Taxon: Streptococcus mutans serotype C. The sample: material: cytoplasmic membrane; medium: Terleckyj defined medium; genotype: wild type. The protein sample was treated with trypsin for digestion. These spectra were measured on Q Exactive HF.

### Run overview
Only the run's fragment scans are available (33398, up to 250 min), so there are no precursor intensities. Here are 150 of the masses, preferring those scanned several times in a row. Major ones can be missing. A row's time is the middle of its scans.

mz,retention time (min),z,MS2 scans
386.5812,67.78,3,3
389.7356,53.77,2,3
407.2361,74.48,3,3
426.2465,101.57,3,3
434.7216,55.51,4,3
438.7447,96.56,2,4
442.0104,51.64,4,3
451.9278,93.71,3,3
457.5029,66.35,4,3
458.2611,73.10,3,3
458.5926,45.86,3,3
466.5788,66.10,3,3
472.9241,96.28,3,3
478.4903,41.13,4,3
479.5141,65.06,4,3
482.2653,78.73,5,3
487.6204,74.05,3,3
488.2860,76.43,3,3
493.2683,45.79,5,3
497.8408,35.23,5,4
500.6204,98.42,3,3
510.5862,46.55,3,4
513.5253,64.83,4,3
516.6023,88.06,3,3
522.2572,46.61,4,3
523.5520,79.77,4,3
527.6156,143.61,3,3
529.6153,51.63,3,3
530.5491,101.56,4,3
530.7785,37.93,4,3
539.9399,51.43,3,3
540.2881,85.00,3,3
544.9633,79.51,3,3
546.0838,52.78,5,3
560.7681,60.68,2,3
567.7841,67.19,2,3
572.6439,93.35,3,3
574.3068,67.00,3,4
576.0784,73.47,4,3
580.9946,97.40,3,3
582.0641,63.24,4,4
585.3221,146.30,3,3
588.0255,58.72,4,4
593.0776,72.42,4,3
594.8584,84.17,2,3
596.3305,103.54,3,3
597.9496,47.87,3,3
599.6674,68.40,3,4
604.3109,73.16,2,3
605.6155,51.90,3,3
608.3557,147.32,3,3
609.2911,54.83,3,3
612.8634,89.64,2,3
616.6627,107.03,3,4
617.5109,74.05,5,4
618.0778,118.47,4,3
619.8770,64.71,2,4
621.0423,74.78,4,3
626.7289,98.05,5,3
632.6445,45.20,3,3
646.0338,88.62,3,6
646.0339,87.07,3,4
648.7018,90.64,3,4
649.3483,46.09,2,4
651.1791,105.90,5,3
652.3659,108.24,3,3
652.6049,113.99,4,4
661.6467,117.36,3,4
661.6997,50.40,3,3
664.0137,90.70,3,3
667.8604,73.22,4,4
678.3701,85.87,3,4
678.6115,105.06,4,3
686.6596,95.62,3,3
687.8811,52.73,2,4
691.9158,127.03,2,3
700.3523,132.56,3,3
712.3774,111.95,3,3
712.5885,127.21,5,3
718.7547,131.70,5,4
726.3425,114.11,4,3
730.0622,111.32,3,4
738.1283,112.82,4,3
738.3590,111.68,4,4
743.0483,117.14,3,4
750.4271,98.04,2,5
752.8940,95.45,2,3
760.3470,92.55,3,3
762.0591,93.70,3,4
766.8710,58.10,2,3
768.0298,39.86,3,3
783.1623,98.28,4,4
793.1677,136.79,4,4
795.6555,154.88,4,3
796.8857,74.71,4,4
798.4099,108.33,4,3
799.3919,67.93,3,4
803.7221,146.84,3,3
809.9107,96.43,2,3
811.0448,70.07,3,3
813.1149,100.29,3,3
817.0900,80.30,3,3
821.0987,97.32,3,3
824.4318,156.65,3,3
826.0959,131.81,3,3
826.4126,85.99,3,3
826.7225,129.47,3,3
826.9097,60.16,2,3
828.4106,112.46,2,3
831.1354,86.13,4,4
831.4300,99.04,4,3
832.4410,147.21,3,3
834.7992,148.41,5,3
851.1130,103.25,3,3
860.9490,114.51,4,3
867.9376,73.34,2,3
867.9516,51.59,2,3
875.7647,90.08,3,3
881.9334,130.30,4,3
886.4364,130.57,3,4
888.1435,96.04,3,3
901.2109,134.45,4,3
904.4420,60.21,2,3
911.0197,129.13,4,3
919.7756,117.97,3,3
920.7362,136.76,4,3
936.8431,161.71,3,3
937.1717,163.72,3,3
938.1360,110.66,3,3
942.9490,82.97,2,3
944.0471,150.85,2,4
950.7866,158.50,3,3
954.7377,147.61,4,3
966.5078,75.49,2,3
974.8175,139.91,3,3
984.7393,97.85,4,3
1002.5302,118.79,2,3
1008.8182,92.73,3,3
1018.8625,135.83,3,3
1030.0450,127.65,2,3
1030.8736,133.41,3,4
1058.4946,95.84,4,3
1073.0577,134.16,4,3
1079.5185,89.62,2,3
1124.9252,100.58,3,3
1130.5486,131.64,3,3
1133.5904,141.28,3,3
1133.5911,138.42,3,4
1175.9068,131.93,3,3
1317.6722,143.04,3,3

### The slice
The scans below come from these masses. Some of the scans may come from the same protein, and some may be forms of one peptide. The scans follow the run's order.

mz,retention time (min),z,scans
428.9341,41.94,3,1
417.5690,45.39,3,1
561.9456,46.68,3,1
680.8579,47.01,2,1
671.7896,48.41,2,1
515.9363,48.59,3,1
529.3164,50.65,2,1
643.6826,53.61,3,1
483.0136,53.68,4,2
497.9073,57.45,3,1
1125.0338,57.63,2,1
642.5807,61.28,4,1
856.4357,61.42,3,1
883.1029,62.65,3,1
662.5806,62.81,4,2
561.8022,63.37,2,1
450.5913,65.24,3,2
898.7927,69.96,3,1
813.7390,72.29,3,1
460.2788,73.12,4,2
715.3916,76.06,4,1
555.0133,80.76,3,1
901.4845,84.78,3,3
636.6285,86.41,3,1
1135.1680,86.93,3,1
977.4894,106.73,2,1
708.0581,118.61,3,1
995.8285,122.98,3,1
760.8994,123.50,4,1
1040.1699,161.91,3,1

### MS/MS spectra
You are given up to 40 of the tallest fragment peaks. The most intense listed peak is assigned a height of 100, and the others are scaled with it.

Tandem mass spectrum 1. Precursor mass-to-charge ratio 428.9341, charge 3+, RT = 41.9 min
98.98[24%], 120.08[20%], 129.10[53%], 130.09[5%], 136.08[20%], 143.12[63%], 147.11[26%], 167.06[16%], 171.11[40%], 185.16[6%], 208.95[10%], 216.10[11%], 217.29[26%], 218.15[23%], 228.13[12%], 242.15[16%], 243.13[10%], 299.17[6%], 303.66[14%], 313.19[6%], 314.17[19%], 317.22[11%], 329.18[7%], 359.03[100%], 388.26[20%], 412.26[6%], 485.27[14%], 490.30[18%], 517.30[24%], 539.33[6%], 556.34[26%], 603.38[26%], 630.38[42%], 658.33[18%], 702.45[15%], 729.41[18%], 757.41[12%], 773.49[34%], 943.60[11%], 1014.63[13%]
Fragment ions: y1 +K 147.11, y2 +A 218.15, y3 +V 317.22, y4 +A 388.26, y5 +E 517.30, y6 +I 630.38, b5 556.34, y1-H2O 129.10, y1-NH3 130.09, int. AVA 242.15, int. IEA 314.17, int. TNL 329.18
Likeliest peptide: VKTNLVIEAVAK [0.99]
From: Trigger factor (tig, Q8CWZ6)
Likely co-fragmented peptide: VAVAGIAVITNKK (3+, m/z 428.61): b2 171.11, y4 490.30, y5 603.38, y6 702.45, y7 773.49, y9 943.60, y10 1014.63

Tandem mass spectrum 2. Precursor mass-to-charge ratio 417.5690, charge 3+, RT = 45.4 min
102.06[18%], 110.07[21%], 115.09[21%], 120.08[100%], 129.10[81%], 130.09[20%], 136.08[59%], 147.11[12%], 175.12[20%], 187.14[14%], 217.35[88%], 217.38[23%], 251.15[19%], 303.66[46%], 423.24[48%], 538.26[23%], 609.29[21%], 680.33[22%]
Fragment ions: y1 +R 175.12, y3 +TF 423.24, y4 +D 538.26, y5 +A 609.29, y6 +A 680.33, F immonium 120.08
Likeliest peptide: KVMLVAADTFR [0.99]
From: Signal recognition particle receptor FtsY (ftsY, Q8CWX8)

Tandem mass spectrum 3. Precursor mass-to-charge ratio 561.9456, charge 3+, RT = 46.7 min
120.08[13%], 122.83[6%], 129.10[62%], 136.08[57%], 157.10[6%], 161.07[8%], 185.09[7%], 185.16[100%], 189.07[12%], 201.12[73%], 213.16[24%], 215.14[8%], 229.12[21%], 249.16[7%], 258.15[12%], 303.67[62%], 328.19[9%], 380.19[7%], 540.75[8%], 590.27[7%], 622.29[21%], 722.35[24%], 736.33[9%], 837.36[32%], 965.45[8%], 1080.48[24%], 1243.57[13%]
Fragment ions: y6 722.35, y7 +D 837.36, y8 +K 965.45, y9 +D 1080.48, y9++ 540.75, y10 +Y 1243.57, y10++ 622.29, y12++ +DI 736.33, b2 +LV 213.16, b3 +D 328.19, y1-H2O 129.10, y2-H2O 258.15, a2 185.16, int. DI-CO 201.12, int. DI 229.12, F immonium 120.08, Y immonium 136.08
Likeliest peptide: LVDIYDKDGQFNEK [0.99]
From: Signal recognition particle receptor FtsY (ftsY, Q8CWX8)

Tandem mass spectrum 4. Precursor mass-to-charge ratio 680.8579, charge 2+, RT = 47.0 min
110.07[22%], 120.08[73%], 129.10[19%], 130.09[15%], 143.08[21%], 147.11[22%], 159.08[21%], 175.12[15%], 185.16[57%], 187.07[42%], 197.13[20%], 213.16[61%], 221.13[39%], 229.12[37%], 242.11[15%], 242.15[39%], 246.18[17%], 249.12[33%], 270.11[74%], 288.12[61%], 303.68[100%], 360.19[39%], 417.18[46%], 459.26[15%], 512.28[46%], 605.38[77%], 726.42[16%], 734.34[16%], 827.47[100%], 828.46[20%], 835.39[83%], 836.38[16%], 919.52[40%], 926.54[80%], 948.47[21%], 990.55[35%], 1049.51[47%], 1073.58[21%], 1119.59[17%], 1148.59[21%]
Fragment ions: y1 +K 147.11, y2 +V 246.18, y4 +HE 512.28, y6 +TI 726.42, y7 +T 827.47, y8 +V 926.54, b2 +DA 187.07, b3 +T 288.12, y1-H2O 129.10, y1-NH3 130.09, b3-H2O 270.11, b4-H2O 417.18, a2 159.08, int. TF-CO 221.13, int. EV 229.12, int. TF 249.12, H immonium 110.07, F immonium 120.08
Likeliest peptide: DATFVTTIHEVK [0.99]
From: Trigger factor (tig, Q8CWZ6)

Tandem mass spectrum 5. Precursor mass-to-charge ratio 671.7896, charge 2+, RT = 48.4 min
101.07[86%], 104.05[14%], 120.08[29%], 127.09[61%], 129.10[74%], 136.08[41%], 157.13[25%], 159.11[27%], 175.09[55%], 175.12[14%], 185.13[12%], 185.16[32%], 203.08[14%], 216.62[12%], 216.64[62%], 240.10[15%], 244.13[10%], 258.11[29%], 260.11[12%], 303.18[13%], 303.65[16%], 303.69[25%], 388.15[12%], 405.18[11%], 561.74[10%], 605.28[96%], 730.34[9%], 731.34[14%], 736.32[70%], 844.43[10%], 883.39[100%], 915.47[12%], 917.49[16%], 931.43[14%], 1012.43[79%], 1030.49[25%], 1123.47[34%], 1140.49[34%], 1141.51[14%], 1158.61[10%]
Fragment ions: y1 +R 175.12, y2 +Q 303.18, y5 +GNM 605.28, y6 +M 736.32, y7 +F 883.39, y8 +E 1012.43, y9 +Q 1140.49, b2 +AM 203.08, y9-NH3 1123.47, y9-H2O++ 561.74, a2 175.09, int. QE-H2O 240.10, int. QE 258.11, int. MQ 260.11, int. QEF 405.18, Q immonium 101.07, M immonium 104.05, F immonium 120.08
Likeliest peptide: AMQEFMGNMQR [0.99]
From: Trigger factor (tig, Q8CWZ6)

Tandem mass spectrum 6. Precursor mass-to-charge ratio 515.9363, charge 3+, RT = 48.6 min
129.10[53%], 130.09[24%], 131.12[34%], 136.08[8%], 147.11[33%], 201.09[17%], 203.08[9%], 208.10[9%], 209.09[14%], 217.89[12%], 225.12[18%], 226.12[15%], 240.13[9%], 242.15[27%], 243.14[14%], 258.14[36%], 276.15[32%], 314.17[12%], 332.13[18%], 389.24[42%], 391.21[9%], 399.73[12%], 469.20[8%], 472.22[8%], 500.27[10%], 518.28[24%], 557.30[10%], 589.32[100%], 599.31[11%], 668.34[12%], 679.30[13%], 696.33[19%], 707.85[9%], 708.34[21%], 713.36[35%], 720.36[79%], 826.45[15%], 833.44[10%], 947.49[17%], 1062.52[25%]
Fragment ions: y1 +K 147.11, y2 +E 276.15, y3 +L 389.24, y4 +E 518.28, y5 +A 589.32, y6 +M 720.36, y7 +L 833.44, y8 +N 947.49, y9 +D 1062.52, b2 +LQ 242.15, b6 713.36, b7 +L 826.45, y1-H2O 129.10, y1-NH3 130.09, y2-H2O 258.14, y4-H2O 500.27, y12-H2O++ 707.85, y12-NH3++ 708.34, b2-NH3 225.12, b6-NH3 696.33, int. AE 201.09, int. MA 203.08, int. AEL 314.17, int. MAE 332.13, int. NKDN 472.22
Likeliest peptide: LQNKDNLMAELEK [0.99]
From: Signal recognition particle receptor FtsY (ftsY, Q8CWX8)

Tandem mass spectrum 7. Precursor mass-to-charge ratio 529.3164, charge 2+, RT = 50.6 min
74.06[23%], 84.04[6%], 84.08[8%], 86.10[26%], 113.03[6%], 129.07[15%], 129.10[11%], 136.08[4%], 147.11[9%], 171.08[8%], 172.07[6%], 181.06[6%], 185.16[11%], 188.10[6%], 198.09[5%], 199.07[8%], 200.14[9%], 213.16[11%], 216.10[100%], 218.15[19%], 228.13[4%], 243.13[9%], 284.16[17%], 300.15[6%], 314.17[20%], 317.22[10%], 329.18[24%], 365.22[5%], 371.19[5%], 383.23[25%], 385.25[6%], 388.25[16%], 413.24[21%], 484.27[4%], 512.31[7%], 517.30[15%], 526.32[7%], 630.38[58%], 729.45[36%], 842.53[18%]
Against scan 1, this peptide measures about 227.16 Da lighter. Shared peaks include that scan's y1, y2, y3, y4, y5 and y6. Moved by the same mass: scan 1's b5 to 329.18 (b3 here).
Fragment ions: y1 +K 147.11, y2 +A 218.15, y3 +V 317.22, y4 +A 388.25, y5 +E 517.30, y6 +I 630.38, y7 +V 729.45, y8 +L 842.53, b2 +TN 216.10, b3 +L 329.18, y1-H2O 129.10, y2-H2O 200.14, b2-H2O 198.09, b2-NH3 199.07, a1 74.06, a2 188.10, int. LV-CO 185.16, int. LV 213.16, int. NL 228.13, int. IE 243.13, int. EAV 300.15, int. IEA 314.17, int. VIEA 413.24, E-H2O immonium 84.04, K-NH3 immonium 84.08, L/I immonium 86.10
Likeliest peptide: TNLVIEAVAK [0.99]
From: Trigger factor (tig, Q8CWZ6)

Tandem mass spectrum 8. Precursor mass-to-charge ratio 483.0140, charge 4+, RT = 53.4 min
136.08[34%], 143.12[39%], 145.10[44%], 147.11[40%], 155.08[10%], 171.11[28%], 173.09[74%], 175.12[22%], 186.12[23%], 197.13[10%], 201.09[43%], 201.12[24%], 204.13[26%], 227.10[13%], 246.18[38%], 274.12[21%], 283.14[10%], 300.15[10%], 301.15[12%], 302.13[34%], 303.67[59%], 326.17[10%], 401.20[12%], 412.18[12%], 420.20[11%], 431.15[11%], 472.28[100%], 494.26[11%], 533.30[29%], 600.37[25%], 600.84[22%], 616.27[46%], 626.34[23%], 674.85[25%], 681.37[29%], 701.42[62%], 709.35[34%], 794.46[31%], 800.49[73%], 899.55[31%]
Fragment ions: y1 +K 147.11, y2 +V 246.18, y4 +PE 472.28, y5 +K 600.37, y6 +T 701.42, y7 +V 800.49, y8 +V 899.55, y11++ +TAE 600.84, b2 +GK 186.12, b3 +D 301.15, b5 +WE 616.27, b3-H2O 283.14, int. AEV 300.15, int. TAE 302.13, int. PEV 326.17, int. TAEV 401.20, int. DWE 431.15
Likeliest peptide: GKDWEITAEVVTKPEVK [0.99]
From: Trigger factor (tig, Q8CWZ6)

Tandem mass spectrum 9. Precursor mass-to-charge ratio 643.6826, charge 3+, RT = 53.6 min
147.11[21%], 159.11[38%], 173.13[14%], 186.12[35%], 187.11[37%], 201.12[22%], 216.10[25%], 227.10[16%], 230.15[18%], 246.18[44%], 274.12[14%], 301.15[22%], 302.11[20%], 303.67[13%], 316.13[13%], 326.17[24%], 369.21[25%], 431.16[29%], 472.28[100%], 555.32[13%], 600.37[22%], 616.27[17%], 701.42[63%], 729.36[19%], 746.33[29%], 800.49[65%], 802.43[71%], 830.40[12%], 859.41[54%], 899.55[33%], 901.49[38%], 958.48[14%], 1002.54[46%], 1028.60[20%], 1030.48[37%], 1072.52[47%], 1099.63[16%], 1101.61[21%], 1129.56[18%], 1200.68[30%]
Same neutral mass as scan 8, at another charge and at about the same time. The peaks in common include scan 8's b5, y1, y2, y4, y5, y6, y7 and y8.
Fragment ions: y1 +K 147.11, y2 +V 246.18, y4 +PE 472.28, y5 +K 600.37, y6 +T 701.42, y7 +V 800.49, y8 +V 899.55, y9 +E 1028.60, y10 +A 1099.63, y11 +T 1200.68, b2 +GK 186.12, b3 +D 301.15, b5 +WE 616.27, b6 +I 729.36, b7 +T 830.40, b9 +AE 1030.48, b10 +V 1129.56, int. VT-CO 173.13, int. VT 201.12, int. PE 227.10, int. TK 230.15, int. DW-CO 274.12, int. DW 302.11, int. WE 316.13, int. PEV 326.17, int. DWE 431.16
Likeliest peptide: GKDWEITAEVVTKPEVK [0.99]
From: Trigger factor (tig, Q8CWZ6)

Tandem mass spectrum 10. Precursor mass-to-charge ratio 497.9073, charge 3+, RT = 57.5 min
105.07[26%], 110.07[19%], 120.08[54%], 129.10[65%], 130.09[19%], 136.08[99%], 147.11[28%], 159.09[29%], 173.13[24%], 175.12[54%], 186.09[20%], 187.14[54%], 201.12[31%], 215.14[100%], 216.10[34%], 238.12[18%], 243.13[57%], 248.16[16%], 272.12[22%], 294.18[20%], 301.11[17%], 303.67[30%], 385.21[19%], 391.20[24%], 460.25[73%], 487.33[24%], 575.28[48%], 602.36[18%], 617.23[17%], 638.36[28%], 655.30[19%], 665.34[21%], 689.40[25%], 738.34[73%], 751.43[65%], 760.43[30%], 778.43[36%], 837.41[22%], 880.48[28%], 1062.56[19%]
Fragment ions: y1 +R 175.12, y4 +GVE 460.25, y5 +D 575.28, y6 +Y 738.34, y7 +V 837.41, b2 +NA 186.09, b3 +D 301.11, b7 655.30, int. DGV 272.12, Y immonium 136.08
Likeliest peptide: NADPASVVYDGVER [0.99]
From: Signal recognition particle receptor FtsY (ftsY, Q8CWX8)

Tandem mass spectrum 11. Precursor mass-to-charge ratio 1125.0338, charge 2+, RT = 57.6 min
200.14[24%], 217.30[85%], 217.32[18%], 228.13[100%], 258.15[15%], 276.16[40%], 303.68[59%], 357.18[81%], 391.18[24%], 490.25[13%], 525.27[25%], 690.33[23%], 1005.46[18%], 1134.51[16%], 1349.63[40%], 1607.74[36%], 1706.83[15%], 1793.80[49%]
Fragment ions: y2 +EK 276.16, y3 +D 391.18, y4 +V 490.25, y6 +AE 690.33, y9 +VTD 1005.46, y10 +E 1134.51, y12 +SK 1349.63, y14 +EE 1607.74, y15 +V 1706.83, y16 +S 1793.80, b2 +NL 228.13, b3 +E 357.18, y2-H2O 258.15, b5-H2O 525.27, a2 200.14
Likeliest peptide: NLEVSVEESKEVTDAEVDEK [0.99]
From: Trigger factor (tig, Q8CWZ6)

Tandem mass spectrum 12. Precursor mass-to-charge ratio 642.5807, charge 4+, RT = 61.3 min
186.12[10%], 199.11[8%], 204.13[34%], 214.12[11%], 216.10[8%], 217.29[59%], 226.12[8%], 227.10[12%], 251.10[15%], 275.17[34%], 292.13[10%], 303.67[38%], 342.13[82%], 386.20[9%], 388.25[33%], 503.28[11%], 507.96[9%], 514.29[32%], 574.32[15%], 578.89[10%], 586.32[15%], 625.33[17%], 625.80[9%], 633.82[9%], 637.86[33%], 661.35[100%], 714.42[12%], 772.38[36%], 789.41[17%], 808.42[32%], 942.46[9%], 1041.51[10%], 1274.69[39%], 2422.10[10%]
Fragment ions: y2 +GK 204.13, y3 +A 275.17, y4 +L 388.25, y5 +D 503.28, y6 +A 574.32, y7 +S 661.35, y8 +Q 789.41, b4 386.20, b6 +TV 586.32, b7 +K 714.42, b12++ 637.86, b15++ +PED 808.42, y2-H2O 186.12, y8-NH3 772.38, int. PE-CO 199.11, int. VN 214.12, int. PE 227.10, int. YQ 292.13, int. PED 342.13
Likeliest peptide: KAGETVKVNVTFPEDYQSADLAGK [0.99]
From: Trigger factor (tig, Q8CWZ6)

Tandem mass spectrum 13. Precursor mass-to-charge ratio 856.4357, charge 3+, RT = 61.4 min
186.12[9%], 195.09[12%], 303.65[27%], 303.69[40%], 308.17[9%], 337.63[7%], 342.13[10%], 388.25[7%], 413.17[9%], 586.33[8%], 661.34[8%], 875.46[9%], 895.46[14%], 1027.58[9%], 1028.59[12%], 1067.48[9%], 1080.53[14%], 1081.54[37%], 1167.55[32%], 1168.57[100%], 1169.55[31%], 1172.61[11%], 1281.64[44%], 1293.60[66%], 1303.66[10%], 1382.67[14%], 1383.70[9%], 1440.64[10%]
The same neutral mass as scan 12, at another charge and at about the same time. Recurring here: scan 12's b6, y4 and y7.
Fragment ions: y4 388.25, y7 +SAD 661.34, y10 +DYQ 1067.48, y12 +PE 1293.60, y13 +F 1440.64, b6 586.33, y2-H2O 186.12, b20-H2O++ 1081.54
Likeliest peptide: KAGETVKVNVTFPEDYQSADLAGK [0.90]
From: Trigger factor (tig, Q8CWZ6)

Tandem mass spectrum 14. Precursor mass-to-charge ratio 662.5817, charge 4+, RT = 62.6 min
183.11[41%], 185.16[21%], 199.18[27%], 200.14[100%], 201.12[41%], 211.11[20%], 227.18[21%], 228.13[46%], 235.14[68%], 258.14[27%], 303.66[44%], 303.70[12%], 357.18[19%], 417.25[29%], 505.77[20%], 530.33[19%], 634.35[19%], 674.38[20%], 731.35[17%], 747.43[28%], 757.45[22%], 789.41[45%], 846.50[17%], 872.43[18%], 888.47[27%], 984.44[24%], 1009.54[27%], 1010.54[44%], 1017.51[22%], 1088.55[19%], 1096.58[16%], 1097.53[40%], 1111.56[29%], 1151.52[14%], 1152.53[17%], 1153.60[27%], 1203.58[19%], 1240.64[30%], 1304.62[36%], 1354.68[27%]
Compared with scan 11, the neutral mass is about 398.24 Da heavier. Shared peaks include scan 11's b2 and b3. Moved by the same mass: scan 11's y3 to 789.41 (y6 here).
Fragment ions: y3 +IER 417.25, y5 +EK 674.38, y6 +D 789.41, y7 +V 888.47, y8 +E 1017.51, y9 +A 1088.55, y10 +D 1203.58, y11 +T 1304.62, y19+++ 731.35, b2 +NL 228.13, b3 +E 357.18, b2-NH3 211.11, b10-H2O 1097.53, a2 200.14
Likeliest peptide: NLEVSVEESKEVTDAEVDEKIER [0.99]
From: Trigger factor (tig, Q8CWZ6)

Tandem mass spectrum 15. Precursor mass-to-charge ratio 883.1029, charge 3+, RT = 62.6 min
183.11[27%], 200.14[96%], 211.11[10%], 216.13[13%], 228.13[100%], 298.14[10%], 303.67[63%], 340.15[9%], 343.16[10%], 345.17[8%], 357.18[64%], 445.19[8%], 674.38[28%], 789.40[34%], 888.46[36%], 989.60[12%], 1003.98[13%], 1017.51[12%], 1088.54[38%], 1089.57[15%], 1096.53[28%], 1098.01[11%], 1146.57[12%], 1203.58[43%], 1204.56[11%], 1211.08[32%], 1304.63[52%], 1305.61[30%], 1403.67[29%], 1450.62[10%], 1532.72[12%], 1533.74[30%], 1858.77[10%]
Same neutral mass as scan 14, in a different charge state and at about the same time. Recurring here: that scan's b3, y5, y6, y7, y8, y9, y10 and y11.
Fragment ions: y5 674.38, y6 +D 789.40, y7 +V 888.46, y8 +E 1017.51, y9 +A 1088.54, y10 +D 1203.58, y11 +T 1304.63, y13 +EV 1532.72, y19++ 1096.53, b2 +NL 228.13, b3 +E 357.18, b2-NH3 211.11, b3-NH3 340.15, a2 200.14, int. SK 216.13, int. ESK 345.17, int. SVEE 445.19
Likeliest peptide: NLEVSVEESKEVTDAEVDEKIER [0.99]
From: Trigger factor (tig, Q8CWZ6)

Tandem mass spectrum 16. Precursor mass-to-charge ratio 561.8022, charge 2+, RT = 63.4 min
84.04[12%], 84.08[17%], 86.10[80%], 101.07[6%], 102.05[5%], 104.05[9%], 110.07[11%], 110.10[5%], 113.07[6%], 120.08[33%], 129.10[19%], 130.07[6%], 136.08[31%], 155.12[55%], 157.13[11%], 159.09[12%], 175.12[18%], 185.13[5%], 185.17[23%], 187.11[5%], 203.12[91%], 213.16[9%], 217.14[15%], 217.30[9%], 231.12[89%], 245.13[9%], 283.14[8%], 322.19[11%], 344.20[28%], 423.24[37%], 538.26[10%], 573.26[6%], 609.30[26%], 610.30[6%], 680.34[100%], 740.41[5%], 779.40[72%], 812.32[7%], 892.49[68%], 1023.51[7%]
Against scan 2, the neutral mass is about 128.10 Da lighter. Recurring here: scan 2's y1, y3, y4, y5 and y6.
Fragment ions: y1 +R 175.12, y2 +F 322.19, y3 +T 423.24, y4 +D 538.26, y5 +A 609.30, y6 +A 680.34, y7 +V 779.40, y8 +L 892.49, b2 +VM 231.12, b3 +L 344.20, a2 203.12, int. LV-CO 185.17, int. LV 213.16, int. ML-CO 217.14, int. ML 245.13, L/I immonium 86.10, M immonium 104.05, F immonium 120.08
Likeliest peptide: VMLVAADTFR [0.99]
From: Signal recognition particle receptor FtsY (ftsY, Q8CWX8)

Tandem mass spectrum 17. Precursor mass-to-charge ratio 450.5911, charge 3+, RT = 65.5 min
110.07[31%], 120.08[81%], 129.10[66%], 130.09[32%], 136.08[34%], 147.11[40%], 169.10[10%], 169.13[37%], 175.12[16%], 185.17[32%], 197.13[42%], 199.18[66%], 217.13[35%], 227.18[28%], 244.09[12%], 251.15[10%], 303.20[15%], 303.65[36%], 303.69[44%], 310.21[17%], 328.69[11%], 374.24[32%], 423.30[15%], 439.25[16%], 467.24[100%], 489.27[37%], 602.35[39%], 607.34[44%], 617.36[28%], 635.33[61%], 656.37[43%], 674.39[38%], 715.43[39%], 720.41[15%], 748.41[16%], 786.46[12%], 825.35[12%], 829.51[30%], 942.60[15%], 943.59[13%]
Fragment ions: y1 +K 147.11, y3 +GV 303.20, y4 +A 374.24, y5 +D 489.27, y6 +L 602.35, y7 +L 715.43, b3 +RYF 467.24, b5 +PA 635.33, b6 +L 748.41, y1-H2O 129.10, y1-NH3 130.09, a3 439.25, a5 607.34, int. PA 169.10, int. LL-CO 199.18, int. LL 227.18, int. DAG 244.09, F immonium 120.08, Y immonium 136.08
Likeliest peptide: RYFPALLDAGVK [0.99]
From: Uncharacterized protein SMU_988 (SMU_988, P34001)

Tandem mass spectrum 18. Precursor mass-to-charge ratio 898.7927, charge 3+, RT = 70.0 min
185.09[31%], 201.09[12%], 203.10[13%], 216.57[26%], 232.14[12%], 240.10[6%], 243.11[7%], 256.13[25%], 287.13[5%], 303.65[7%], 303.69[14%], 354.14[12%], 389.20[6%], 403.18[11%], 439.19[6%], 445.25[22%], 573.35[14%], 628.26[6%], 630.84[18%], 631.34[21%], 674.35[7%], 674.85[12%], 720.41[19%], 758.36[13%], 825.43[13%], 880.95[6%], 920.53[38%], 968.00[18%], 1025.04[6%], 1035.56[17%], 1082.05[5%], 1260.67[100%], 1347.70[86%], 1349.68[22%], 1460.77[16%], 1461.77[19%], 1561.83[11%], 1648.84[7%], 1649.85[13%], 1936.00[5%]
Fragment ions: no ion series assigned
Likeliest peptide: no reliable match

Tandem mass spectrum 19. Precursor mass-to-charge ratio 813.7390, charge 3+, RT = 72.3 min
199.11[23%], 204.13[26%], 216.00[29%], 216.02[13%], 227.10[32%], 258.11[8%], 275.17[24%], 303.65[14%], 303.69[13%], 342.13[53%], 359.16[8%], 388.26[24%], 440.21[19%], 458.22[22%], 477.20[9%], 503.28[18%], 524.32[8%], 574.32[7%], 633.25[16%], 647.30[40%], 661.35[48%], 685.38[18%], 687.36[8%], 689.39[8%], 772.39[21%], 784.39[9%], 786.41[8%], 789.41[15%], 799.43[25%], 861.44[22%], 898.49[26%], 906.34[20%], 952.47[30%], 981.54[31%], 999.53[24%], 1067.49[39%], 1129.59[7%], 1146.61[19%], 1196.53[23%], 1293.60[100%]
Against scan 13, this peptide measures about 128.09 Da lighter. Recurring here: scan 13's y4, y7, y10 and y12.
Fragment ions: y2 +GK 204.13, y3 +A 275.17, y4 +L 388.26, y5 +D 503.28, y6 +A 574.32, y7 +S 661.35, y8 +Q 789.41, y9 +Y 952.47, y10 +D 1067.49, y11 +E 1196.53, y12 +P 1293.60, y12++ 647.30, b3 +AGE 258.11, b4 +T 359.16, b5 +V 458.22, b7 +KV 685.38, b8 +N 799.43, b9 +V 898.49, b10 +T 999.53, b11 +F 1146.61, y8-NH3 772.39, b5-H2O 440.21, b10-H2O 981.54, b11-NH3 1129.59, int. PE-CO 199.11, int. PE 227.10, int. PED 342.13, int. PEDYQ 633.25
Likeliest peptide: AGETVKVNVTFPEDYQSADLAGK [0.99]
From: Trigger factor (tig, Q8CWZ6)

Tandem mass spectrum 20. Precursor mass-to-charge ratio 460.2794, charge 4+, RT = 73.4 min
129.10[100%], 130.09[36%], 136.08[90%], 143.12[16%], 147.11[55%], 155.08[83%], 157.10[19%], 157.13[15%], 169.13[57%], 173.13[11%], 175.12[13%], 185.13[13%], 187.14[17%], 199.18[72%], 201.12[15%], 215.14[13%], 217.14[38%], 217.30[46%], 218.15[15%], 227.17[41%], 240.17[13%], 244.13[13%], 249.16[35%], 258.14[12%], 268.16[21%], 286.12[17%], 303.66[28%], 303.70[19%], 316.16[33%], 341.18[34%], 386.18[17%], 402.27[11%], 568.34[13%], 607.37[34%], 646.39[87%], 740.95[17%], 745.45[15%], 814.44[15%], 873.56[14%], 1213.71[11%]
Fragment ions: y1 +K 147.11, y2 +A 218.15, y4 +AL 402.27, y6 +PF 646.39, y7 +V 745.45, y8 +K 873.56, y11++ +PDK 607.37, y14++ +PGI 740.95, b2 +II 227.17, y1-H2O 129.10, y1-NH3 130.09, y2-NH3 201.12, a2 199.18, int. PGI 268.16, int. MPG 286.12, int. PFA 316.16, int. PDK 341.18, int. PDKKV 568.34
Likeliest peptide: IIMPGIPDKKVPFALAK [0.99]
From: Uncharacterized protein SMU_988 (SMU_988, P34001)

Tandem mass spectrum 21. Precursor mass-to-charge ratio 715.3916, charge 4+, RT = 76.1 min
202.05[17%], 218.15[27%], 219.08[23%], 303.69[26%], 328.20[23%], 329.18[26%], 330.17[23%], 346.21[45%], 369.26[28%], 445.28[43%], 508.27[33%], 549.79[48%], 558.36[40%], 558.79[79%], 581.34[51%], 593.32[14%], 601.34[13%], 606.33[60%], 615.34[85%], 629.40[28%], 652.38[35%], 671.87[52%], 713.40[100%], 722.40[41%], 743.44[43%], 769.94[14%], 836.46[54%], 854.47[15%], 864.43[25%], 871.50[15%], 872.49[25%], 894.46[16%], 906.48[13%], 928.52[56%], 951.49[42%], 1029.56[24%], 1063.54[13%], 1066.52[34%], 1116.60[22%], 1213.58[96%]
Fragment ions: y2 +AK 218.15, y3 +Q 346.21, y4 +V 445.28, y5 +L 558.36, y6 +A 629.40, y7 +N 743.44, y8 +Q 871.50, y9 +G 928.52, y10 +T 1029.56, b3 +RVI 369.26, b5 +PD 581.34, b6 +A 652.38, b9++ +PHE 508.27, b10++ +T 558.79, b11++ +L 615.34, b12++ +L 671.87, b13++ +T 722.40, b15++ +LD 836.46, y3-H2O 328.20, y3-NH3 329.18, y8-NH3 854.47, b10-H2O++ 549.79, b11-H2O++ 606.33, b13-H2O++ 713.40, b14-H2O++ 769.94, b17-H2O++ 906.48, int. TLD 330.17
Likeliest peptide: RVIPDAPHETLLTLDASTGQNALVQAK [0.99]
From: Signal recognition particle receptor FtsY (ftsY, Q8CWX8)

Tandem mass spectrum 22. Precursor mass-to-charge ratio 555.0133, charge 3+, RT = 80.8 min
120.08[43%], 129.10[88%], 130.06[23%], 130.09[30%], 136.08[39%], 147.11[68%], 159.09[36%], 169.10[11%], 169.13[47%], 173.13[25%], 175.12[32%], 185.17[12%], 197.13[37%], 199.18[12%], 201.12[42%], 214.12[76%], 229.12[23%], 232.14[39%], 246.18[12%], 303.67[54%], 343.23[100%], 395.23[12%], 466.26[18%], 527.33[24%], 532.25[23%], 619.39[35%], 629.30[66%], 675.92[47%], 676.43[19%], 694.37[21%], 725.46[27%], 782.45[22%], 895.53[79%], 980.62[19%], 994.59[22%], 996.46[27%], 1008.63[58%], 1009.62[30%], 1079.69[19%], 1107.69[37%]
Fragment ions: y1 +K 147.11, y2 +V 246.18, y3 +P 343.23, y9++ 527.33, y11++ +AI 619.39, y12++ +L 675.92, y13++ +V 725.46, b3 +GGV 214.12, y1-H2O 129.10, y1-NH3 130.09
Likeliest peptide: GGVVLAIRQELAIPVK [0.90]
From: Signal recognition particle receptor FtsY (ftsY, Q8CWX8)

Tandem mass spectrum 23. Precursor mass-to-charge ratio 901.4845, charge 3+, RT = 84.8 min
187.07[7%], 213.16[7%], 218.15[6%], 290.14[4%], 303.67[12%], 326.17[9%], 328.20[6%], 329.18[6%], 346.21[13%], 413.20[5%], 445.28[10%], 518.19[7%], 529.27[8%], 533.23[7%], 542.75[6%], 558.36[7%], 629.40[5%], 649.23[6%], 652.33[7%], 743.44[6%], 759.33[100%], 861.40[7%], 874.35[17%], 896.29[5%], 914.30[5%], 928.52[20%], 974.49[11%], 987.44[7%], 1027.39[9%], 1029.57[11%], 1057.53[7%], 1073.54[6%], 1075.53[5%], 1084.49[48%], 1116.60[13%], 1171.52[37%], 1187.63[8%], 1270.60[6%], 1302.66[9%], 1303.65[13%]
Compared with scan 21, the neutral mass is about 156.11 Da lighter. Shared peaks include scan 21's y2, y3, y4, y5, y6, y7, y9 and y10. Moved by the same mass: scan 21's b3 to 213.16 (b2 here).
Fragment ions: y2 +AK 218.15, y3 +Q 346.21, y4 +V 445.28, y5 +L 558.36, y6 +A 629.40, y7 +N 743.44, y9 +GQ 928.52, y10 +T 1029.57, y11 +S 1116.60, y12 +A 1187.63, y13 +D 1302.66, b2 +VI 213.16, b10 1073.54, y3-H2O 328.20, y3-NH3 329.18, int. IPD 326.17
Likeliest peptide: VIPDAPHETLLTLDASTGQNALVQAK [0.99]
From: Signal recognition particle receptor FtsY (ftsY, Q8CWX8)

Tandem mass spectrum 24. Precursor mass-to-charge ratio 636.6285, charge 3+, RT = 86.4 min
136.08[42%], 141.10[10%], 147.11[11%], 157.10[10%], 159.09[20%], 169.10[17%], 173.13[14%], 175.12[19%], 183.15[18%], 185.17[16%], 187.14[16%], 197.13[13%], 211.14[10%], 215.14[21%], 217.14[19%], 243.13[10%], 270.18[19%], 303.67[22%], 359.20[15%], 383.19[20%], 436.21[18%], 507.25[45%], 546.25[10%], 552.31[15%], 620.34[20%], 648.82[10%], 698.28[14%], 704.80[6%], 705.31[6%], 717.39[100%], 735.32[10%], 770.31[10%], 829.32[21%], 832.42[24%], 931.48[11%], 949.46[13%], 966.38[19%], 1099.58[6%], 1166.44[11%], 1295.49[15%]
Fragment ions: y1 +R 175.12, y5 698.28, y6 +M 829.32, y7 +H 966.38, y9 +AE 1166.44, y10 +E 1295.49, y11++ +I 704.80, y12++ +M 770.31, b2 +GV 157.10, b3 +L 270.18
Likeliest peptide: GVLVMIEAEHMC(+57.02)MTMR [0.99]
From: GTP cyclohydrolase 1 (folE, Q8DUG2)
Likely co-fragmented peptide: LTQMGIYPAVDPLASSSR (3+, m/z 636.00): b2 215.14, y4 436.21, y5 507.25, y6 620.34, y7 717.39, y8 832.42, y9 931.48, y11 1099.58

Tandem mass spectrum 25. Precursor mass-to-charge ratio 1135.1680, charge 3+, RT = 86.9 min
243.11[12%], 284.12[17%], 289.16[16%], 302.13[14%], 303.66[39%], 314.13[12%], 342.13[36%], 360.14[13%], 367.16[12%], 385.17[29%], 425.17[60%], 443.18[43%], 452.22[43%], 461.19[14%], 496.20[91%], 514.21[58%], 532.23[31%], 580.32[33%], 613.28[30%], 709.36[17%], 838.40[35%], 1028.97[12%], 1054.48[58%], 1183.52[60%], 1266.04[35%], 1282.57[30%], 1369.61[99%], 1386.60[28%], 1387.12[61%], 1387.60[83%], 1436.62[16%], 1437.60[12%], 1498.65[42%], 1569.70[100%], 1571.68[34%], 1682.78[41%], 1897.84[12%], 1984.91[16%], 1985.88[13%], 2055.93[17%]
Fragment ions: y2 +NR 289.16, y3 +Y 452.22, y4 +K 580.32, y5 +E 709.36, y6 +E 838.40, y8 +SE 1054.48, y9 +E 1183.52, y10 +V 1282.57, y11 +S 1369.61, y12 +E 1498.65, y13 +A 1569.70, y14 +I 1682.78, y17 +SSQ(+0.98) 1985.88, y18++ +A 1028.97, y22++ 1266.04, y24++ +NQ 1387.12, y25++ +V 1436.62, b3 +ETE 360.14, b4 +T 461.19, b5 +A 532.23, b3-H2O 342.13, b4-H2O 443.18, b5-H2O 514.21, b6-H2O 613.28, int. NQ 243.11, int. ETA-H2O 284.12, int. ETA 302.13
Likeliest peptide: ETETAVNQSEEEASSQ(+0.98)IAESVESEEEKYNR [0.75]; ETETAVNQSEEEASSQIAESVESEEEKYNR with an M+1 precursor [0.10]; anything else [0.15]
Deamidation and a 13C precursor both add about 1 Da.
From: Signal recognition particle receptor FtsY (ftsY, Q8CWX8)

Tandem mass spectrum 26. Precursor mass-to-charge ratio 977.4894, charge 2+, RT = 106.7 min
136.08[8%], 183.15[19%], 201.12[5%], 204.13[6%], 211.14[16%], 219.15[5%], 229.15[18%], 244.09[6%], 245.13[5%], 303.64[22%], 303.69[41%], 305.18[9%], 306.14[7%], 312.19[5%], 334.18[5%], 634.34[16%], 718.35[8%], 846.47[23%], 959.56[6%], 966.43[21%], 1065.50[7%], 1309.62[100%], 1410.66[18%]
Fragment ions: y7 966.43, y8 +V 1065.50, y10 +PF 1309.62, y11 +T 1410.66, b3 +VFS 334.18, a2 219.15, int. PI-CO 183.15, int. PI 211.14, int. PIT 312.19, Y immonium 136.08
Likeliest peptide: VFSPITPFVSTYYNYR [0.90]
From: Uncharacterized protein SMU_988 (SMU_988, P34001)

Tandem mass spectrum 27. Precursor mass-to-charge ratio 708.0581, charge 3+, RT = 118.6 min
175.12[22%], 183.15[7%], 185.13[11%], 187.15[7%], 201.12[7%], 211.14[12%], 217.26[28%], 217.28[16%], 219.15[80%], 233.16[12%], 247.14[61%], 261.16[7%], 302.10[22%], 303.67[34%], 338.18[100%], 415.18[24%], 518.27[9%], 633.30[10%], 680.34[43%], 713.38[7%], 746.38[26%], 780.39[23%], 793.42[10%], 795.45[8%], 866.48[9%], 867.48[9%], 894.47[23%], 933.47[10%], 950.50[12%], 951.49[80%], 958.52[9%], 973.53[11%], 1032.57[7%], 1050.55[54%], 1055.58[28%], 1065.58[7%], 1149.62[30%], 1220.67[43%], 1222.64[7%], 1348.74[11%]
Fragment ions: y1 +R 175.12, y2 +Y 338.18, y5 +NLD 680.34, y6 +I 793.42, y7 +T 894.47, y8 +G 951.49, y9 +V 1050.55, y10 +V 1149.62, y11 +A 1220.67, y12 +K 1348.74, b2 +VF 247.14, b9 973.53, y8-H2O 933.47, b10-NH3 1055.58, a2 219.15, int. IA 185.13, int. FI-CO 233.16, int. FI 261.16, int. ADD 302.10, int. IADD 415.18
Likeliest peptide: VFIADDIKAVVGTINLDYR [0.99]
From: Uncharacterized protein SMU_988 (SMU_988, P34001)

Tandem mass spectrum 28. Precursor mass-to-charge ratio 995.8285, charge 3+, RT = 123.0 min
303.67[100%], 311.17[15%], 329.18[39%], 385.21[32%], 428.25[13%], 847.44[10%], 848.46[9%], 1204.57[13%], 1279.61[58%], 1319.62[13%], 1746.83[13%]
Fragment ions: y7 847.44, y11 1319.62, y22++ 1279.61, b3 +AKE 329.18, b4 +V 428.25, b3-H2O 311.17
Likeliest peptide: AKEVPELDDELAKDIDEEVETLDELK [0.60]; anything else [0.40]
From: Trigger factor (tig, Q8CWZ6), if the peptide is right

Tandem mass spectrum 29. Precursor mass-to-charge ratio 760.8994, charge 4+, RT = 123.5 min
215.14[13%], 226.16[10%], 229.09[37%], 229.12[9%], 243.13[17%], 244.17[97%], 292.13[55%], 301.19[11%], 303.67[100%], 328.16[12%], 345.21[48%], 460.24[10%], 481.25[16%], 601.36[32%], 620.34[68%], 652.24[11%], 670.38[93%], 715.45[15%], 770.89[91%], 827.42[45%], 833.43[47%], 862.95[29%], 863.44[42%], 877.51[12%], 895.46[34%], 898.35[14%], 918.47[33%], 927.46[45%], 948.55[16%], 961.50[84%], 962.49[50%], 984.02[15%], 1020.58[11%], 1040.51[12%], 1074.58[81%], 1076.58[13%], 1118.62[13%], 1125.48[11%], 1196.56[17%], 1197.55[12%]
Fragment ions: y2 +PK 244.17, y3 +T 345.21, y4 +D 460.24, y11++ 620.34, y14++ +GED 770.89, y15++ +L 827.42, y16++ +A 862.95, y17++ +E 927.46, y18++ +L 984.02, b6 670.38, b7 +Y 833.43, b8 +Q 961.50, b8++ 481.25, b9 +L 1074.58, y2-H2O 226.16, y17-H2O++ 918.47, int. IE-CO 215.14, int. LD 229.12, int. IE 243.13, int. YQ 292.13, y16++ isotope 863.44
Likeliest peptide: KIEEAVYQLLEALGEDPNREGLLDTPK [0.90]
From: GTP cyclohydrolase 1 (folE, Q8DUG2)

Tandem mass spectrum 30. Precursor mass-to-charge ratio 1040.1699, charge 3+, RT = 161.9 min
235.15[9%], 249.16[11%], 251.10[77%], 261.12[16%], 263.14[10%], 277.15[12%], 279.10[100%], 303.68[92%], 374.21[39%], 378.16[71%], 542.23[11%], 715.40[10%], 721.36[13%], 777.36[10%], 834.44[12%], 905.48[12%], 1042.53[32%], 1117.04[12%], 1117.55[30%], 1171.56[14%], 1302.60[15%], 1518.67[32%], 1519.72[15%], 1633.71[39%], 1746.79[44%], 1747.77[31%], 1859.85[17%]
Fragment ions: y6 721.36, y7 +L 834.44, y8 +A 905.48, y9 +H 1042.53, y10 +E 1171.56, y11 +M 1302.60, y13 +SE 1518.67, y14 +D 1633.71, y15 +L 1746.79, y16 +I 1859.85, y19++ +PYL 1117.04, b2 +DY 279.10, b3 +V 378.16, a2 251.10, int. YI-CO 249.16, int. YV 263.14, int. YI 277.15, int. PYL 374.21, int. PYLILD 715.40, y19++ isotope 1117.55
Likeliest peptide: DYVYIMTPYLILDSEMEHALQFAAER [0.90]
From: Uncharacterized protein SMU_988 (SMU_988, P34001)

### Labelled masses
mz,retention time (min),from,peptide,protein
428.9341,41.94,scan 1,VKTNLVIEAVAK,tig
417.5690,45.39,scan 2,KVMLVAADTFR,ftsY
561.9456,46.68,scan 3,LVDIYDKDGQFNEK,ftsY
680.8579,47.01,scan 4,DATFVTTIHEVK,tig
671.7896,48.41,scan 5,AMQEFMGNMQR,tig
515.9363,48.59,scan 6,LQNKDNLMAELEK,ftsY
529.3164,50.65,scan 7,TNLVIEAVAK,tig
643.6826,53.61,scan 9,GKDWEITAEVVTKPEVK,tig
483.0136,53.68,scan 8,GKDWEITAEVVTKPEVK,tig
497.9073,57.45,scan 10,NADPASVVYDGVER,ftsY
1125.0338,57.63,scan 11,NLEVSVEESKEVTDAEVDEK,tig
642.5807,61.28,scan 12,KAGETVKVNVTFPEDYQSADLAGK,tig
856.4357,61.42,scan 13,KAGETVKVNVTFPEDYQSADLAGK,tig
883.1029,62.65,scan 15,NLEVSVEESKEVTDAEVDEKIER,tig
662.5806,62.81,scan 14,NLEVSVEESKEVTDAEVDEKIER,tig
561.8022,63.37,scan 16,VMLVAADTFR,ftsY
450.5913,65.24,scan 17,RYFPALLDAGVK,SMU_988
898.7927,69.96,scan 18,no label,-
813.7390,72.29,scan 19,AGETVKVNVTFPEDYQSADLAGK,tig
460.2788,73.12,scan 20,IIMPGIPDKKVPFALAK,SMU_988
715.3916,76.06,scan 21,RVIPDAPHETLLTLDASTGQNALVQAK,ftsY
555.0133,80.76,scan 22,GGVVLAIRQELAIPVK,ftsY
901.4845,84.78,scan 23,VIPDAPHETLLTLDASTGQNALVQAK,ftsY
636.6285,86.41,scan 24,GVLVMIEAEHMC(+57.02)MTMR,folE
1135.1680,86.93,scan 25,ETETAVNQSEEEASSQ(+0.98)IAESVESEEEKYNR (uncertain),ftsY
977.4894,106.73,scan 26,VFSPITPFVSTYYNYR,SMU_988
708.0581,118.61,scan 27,VFIADDIKAVVGTINLDYR,SMU_988
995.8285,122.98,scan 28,AKEVPELDDELAKDIDEEVETLDELK (uncertain),"tig, if the peptide is right"
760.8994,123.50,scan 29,KIEEAVYQLLEALGEDPNREGLLDTPK,folE
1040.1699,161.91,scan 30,DYVYIMTPYLILDSEMEHALQFAAER,SMU_988

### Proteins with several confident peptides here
- Scans 1, 4, 5, 7, 8, 9, 11, 12, 13, 14, 15 and 19: 9 peptides of Trigger factor (tig, Q8CWZ6). These scans cover residues 101-117, 123-145, 208-243, 317-327 and 358-369 of its 427 residues. Scan 28 may belong here too.
- Scans 2, 3, 6, 10, 16, 21, 22, 23 and 25: 9 peptides of Signal recognition particle receptor FtsY (ftsY, Q8CWX8). These scans cover residues 170-199, 274-287, 324-334, 358-371, 388-400, 407-433 and 455-470 of its 498 residues.
- Scans 17, 20, 26, 27 and 30: 5 peptides of Uncharacterized protein SMU_988 (SMU_988, P34001). These scans cover residues 185-200, 310-335, 341-369 and 382-400 of its 461 residues.
- Scans 24 and 29: 2 peptides of GTP cyclohydrolase 1 (folE, Q8DUG2). These scans cover residues 11-37 and 142-157 of its 192 residues.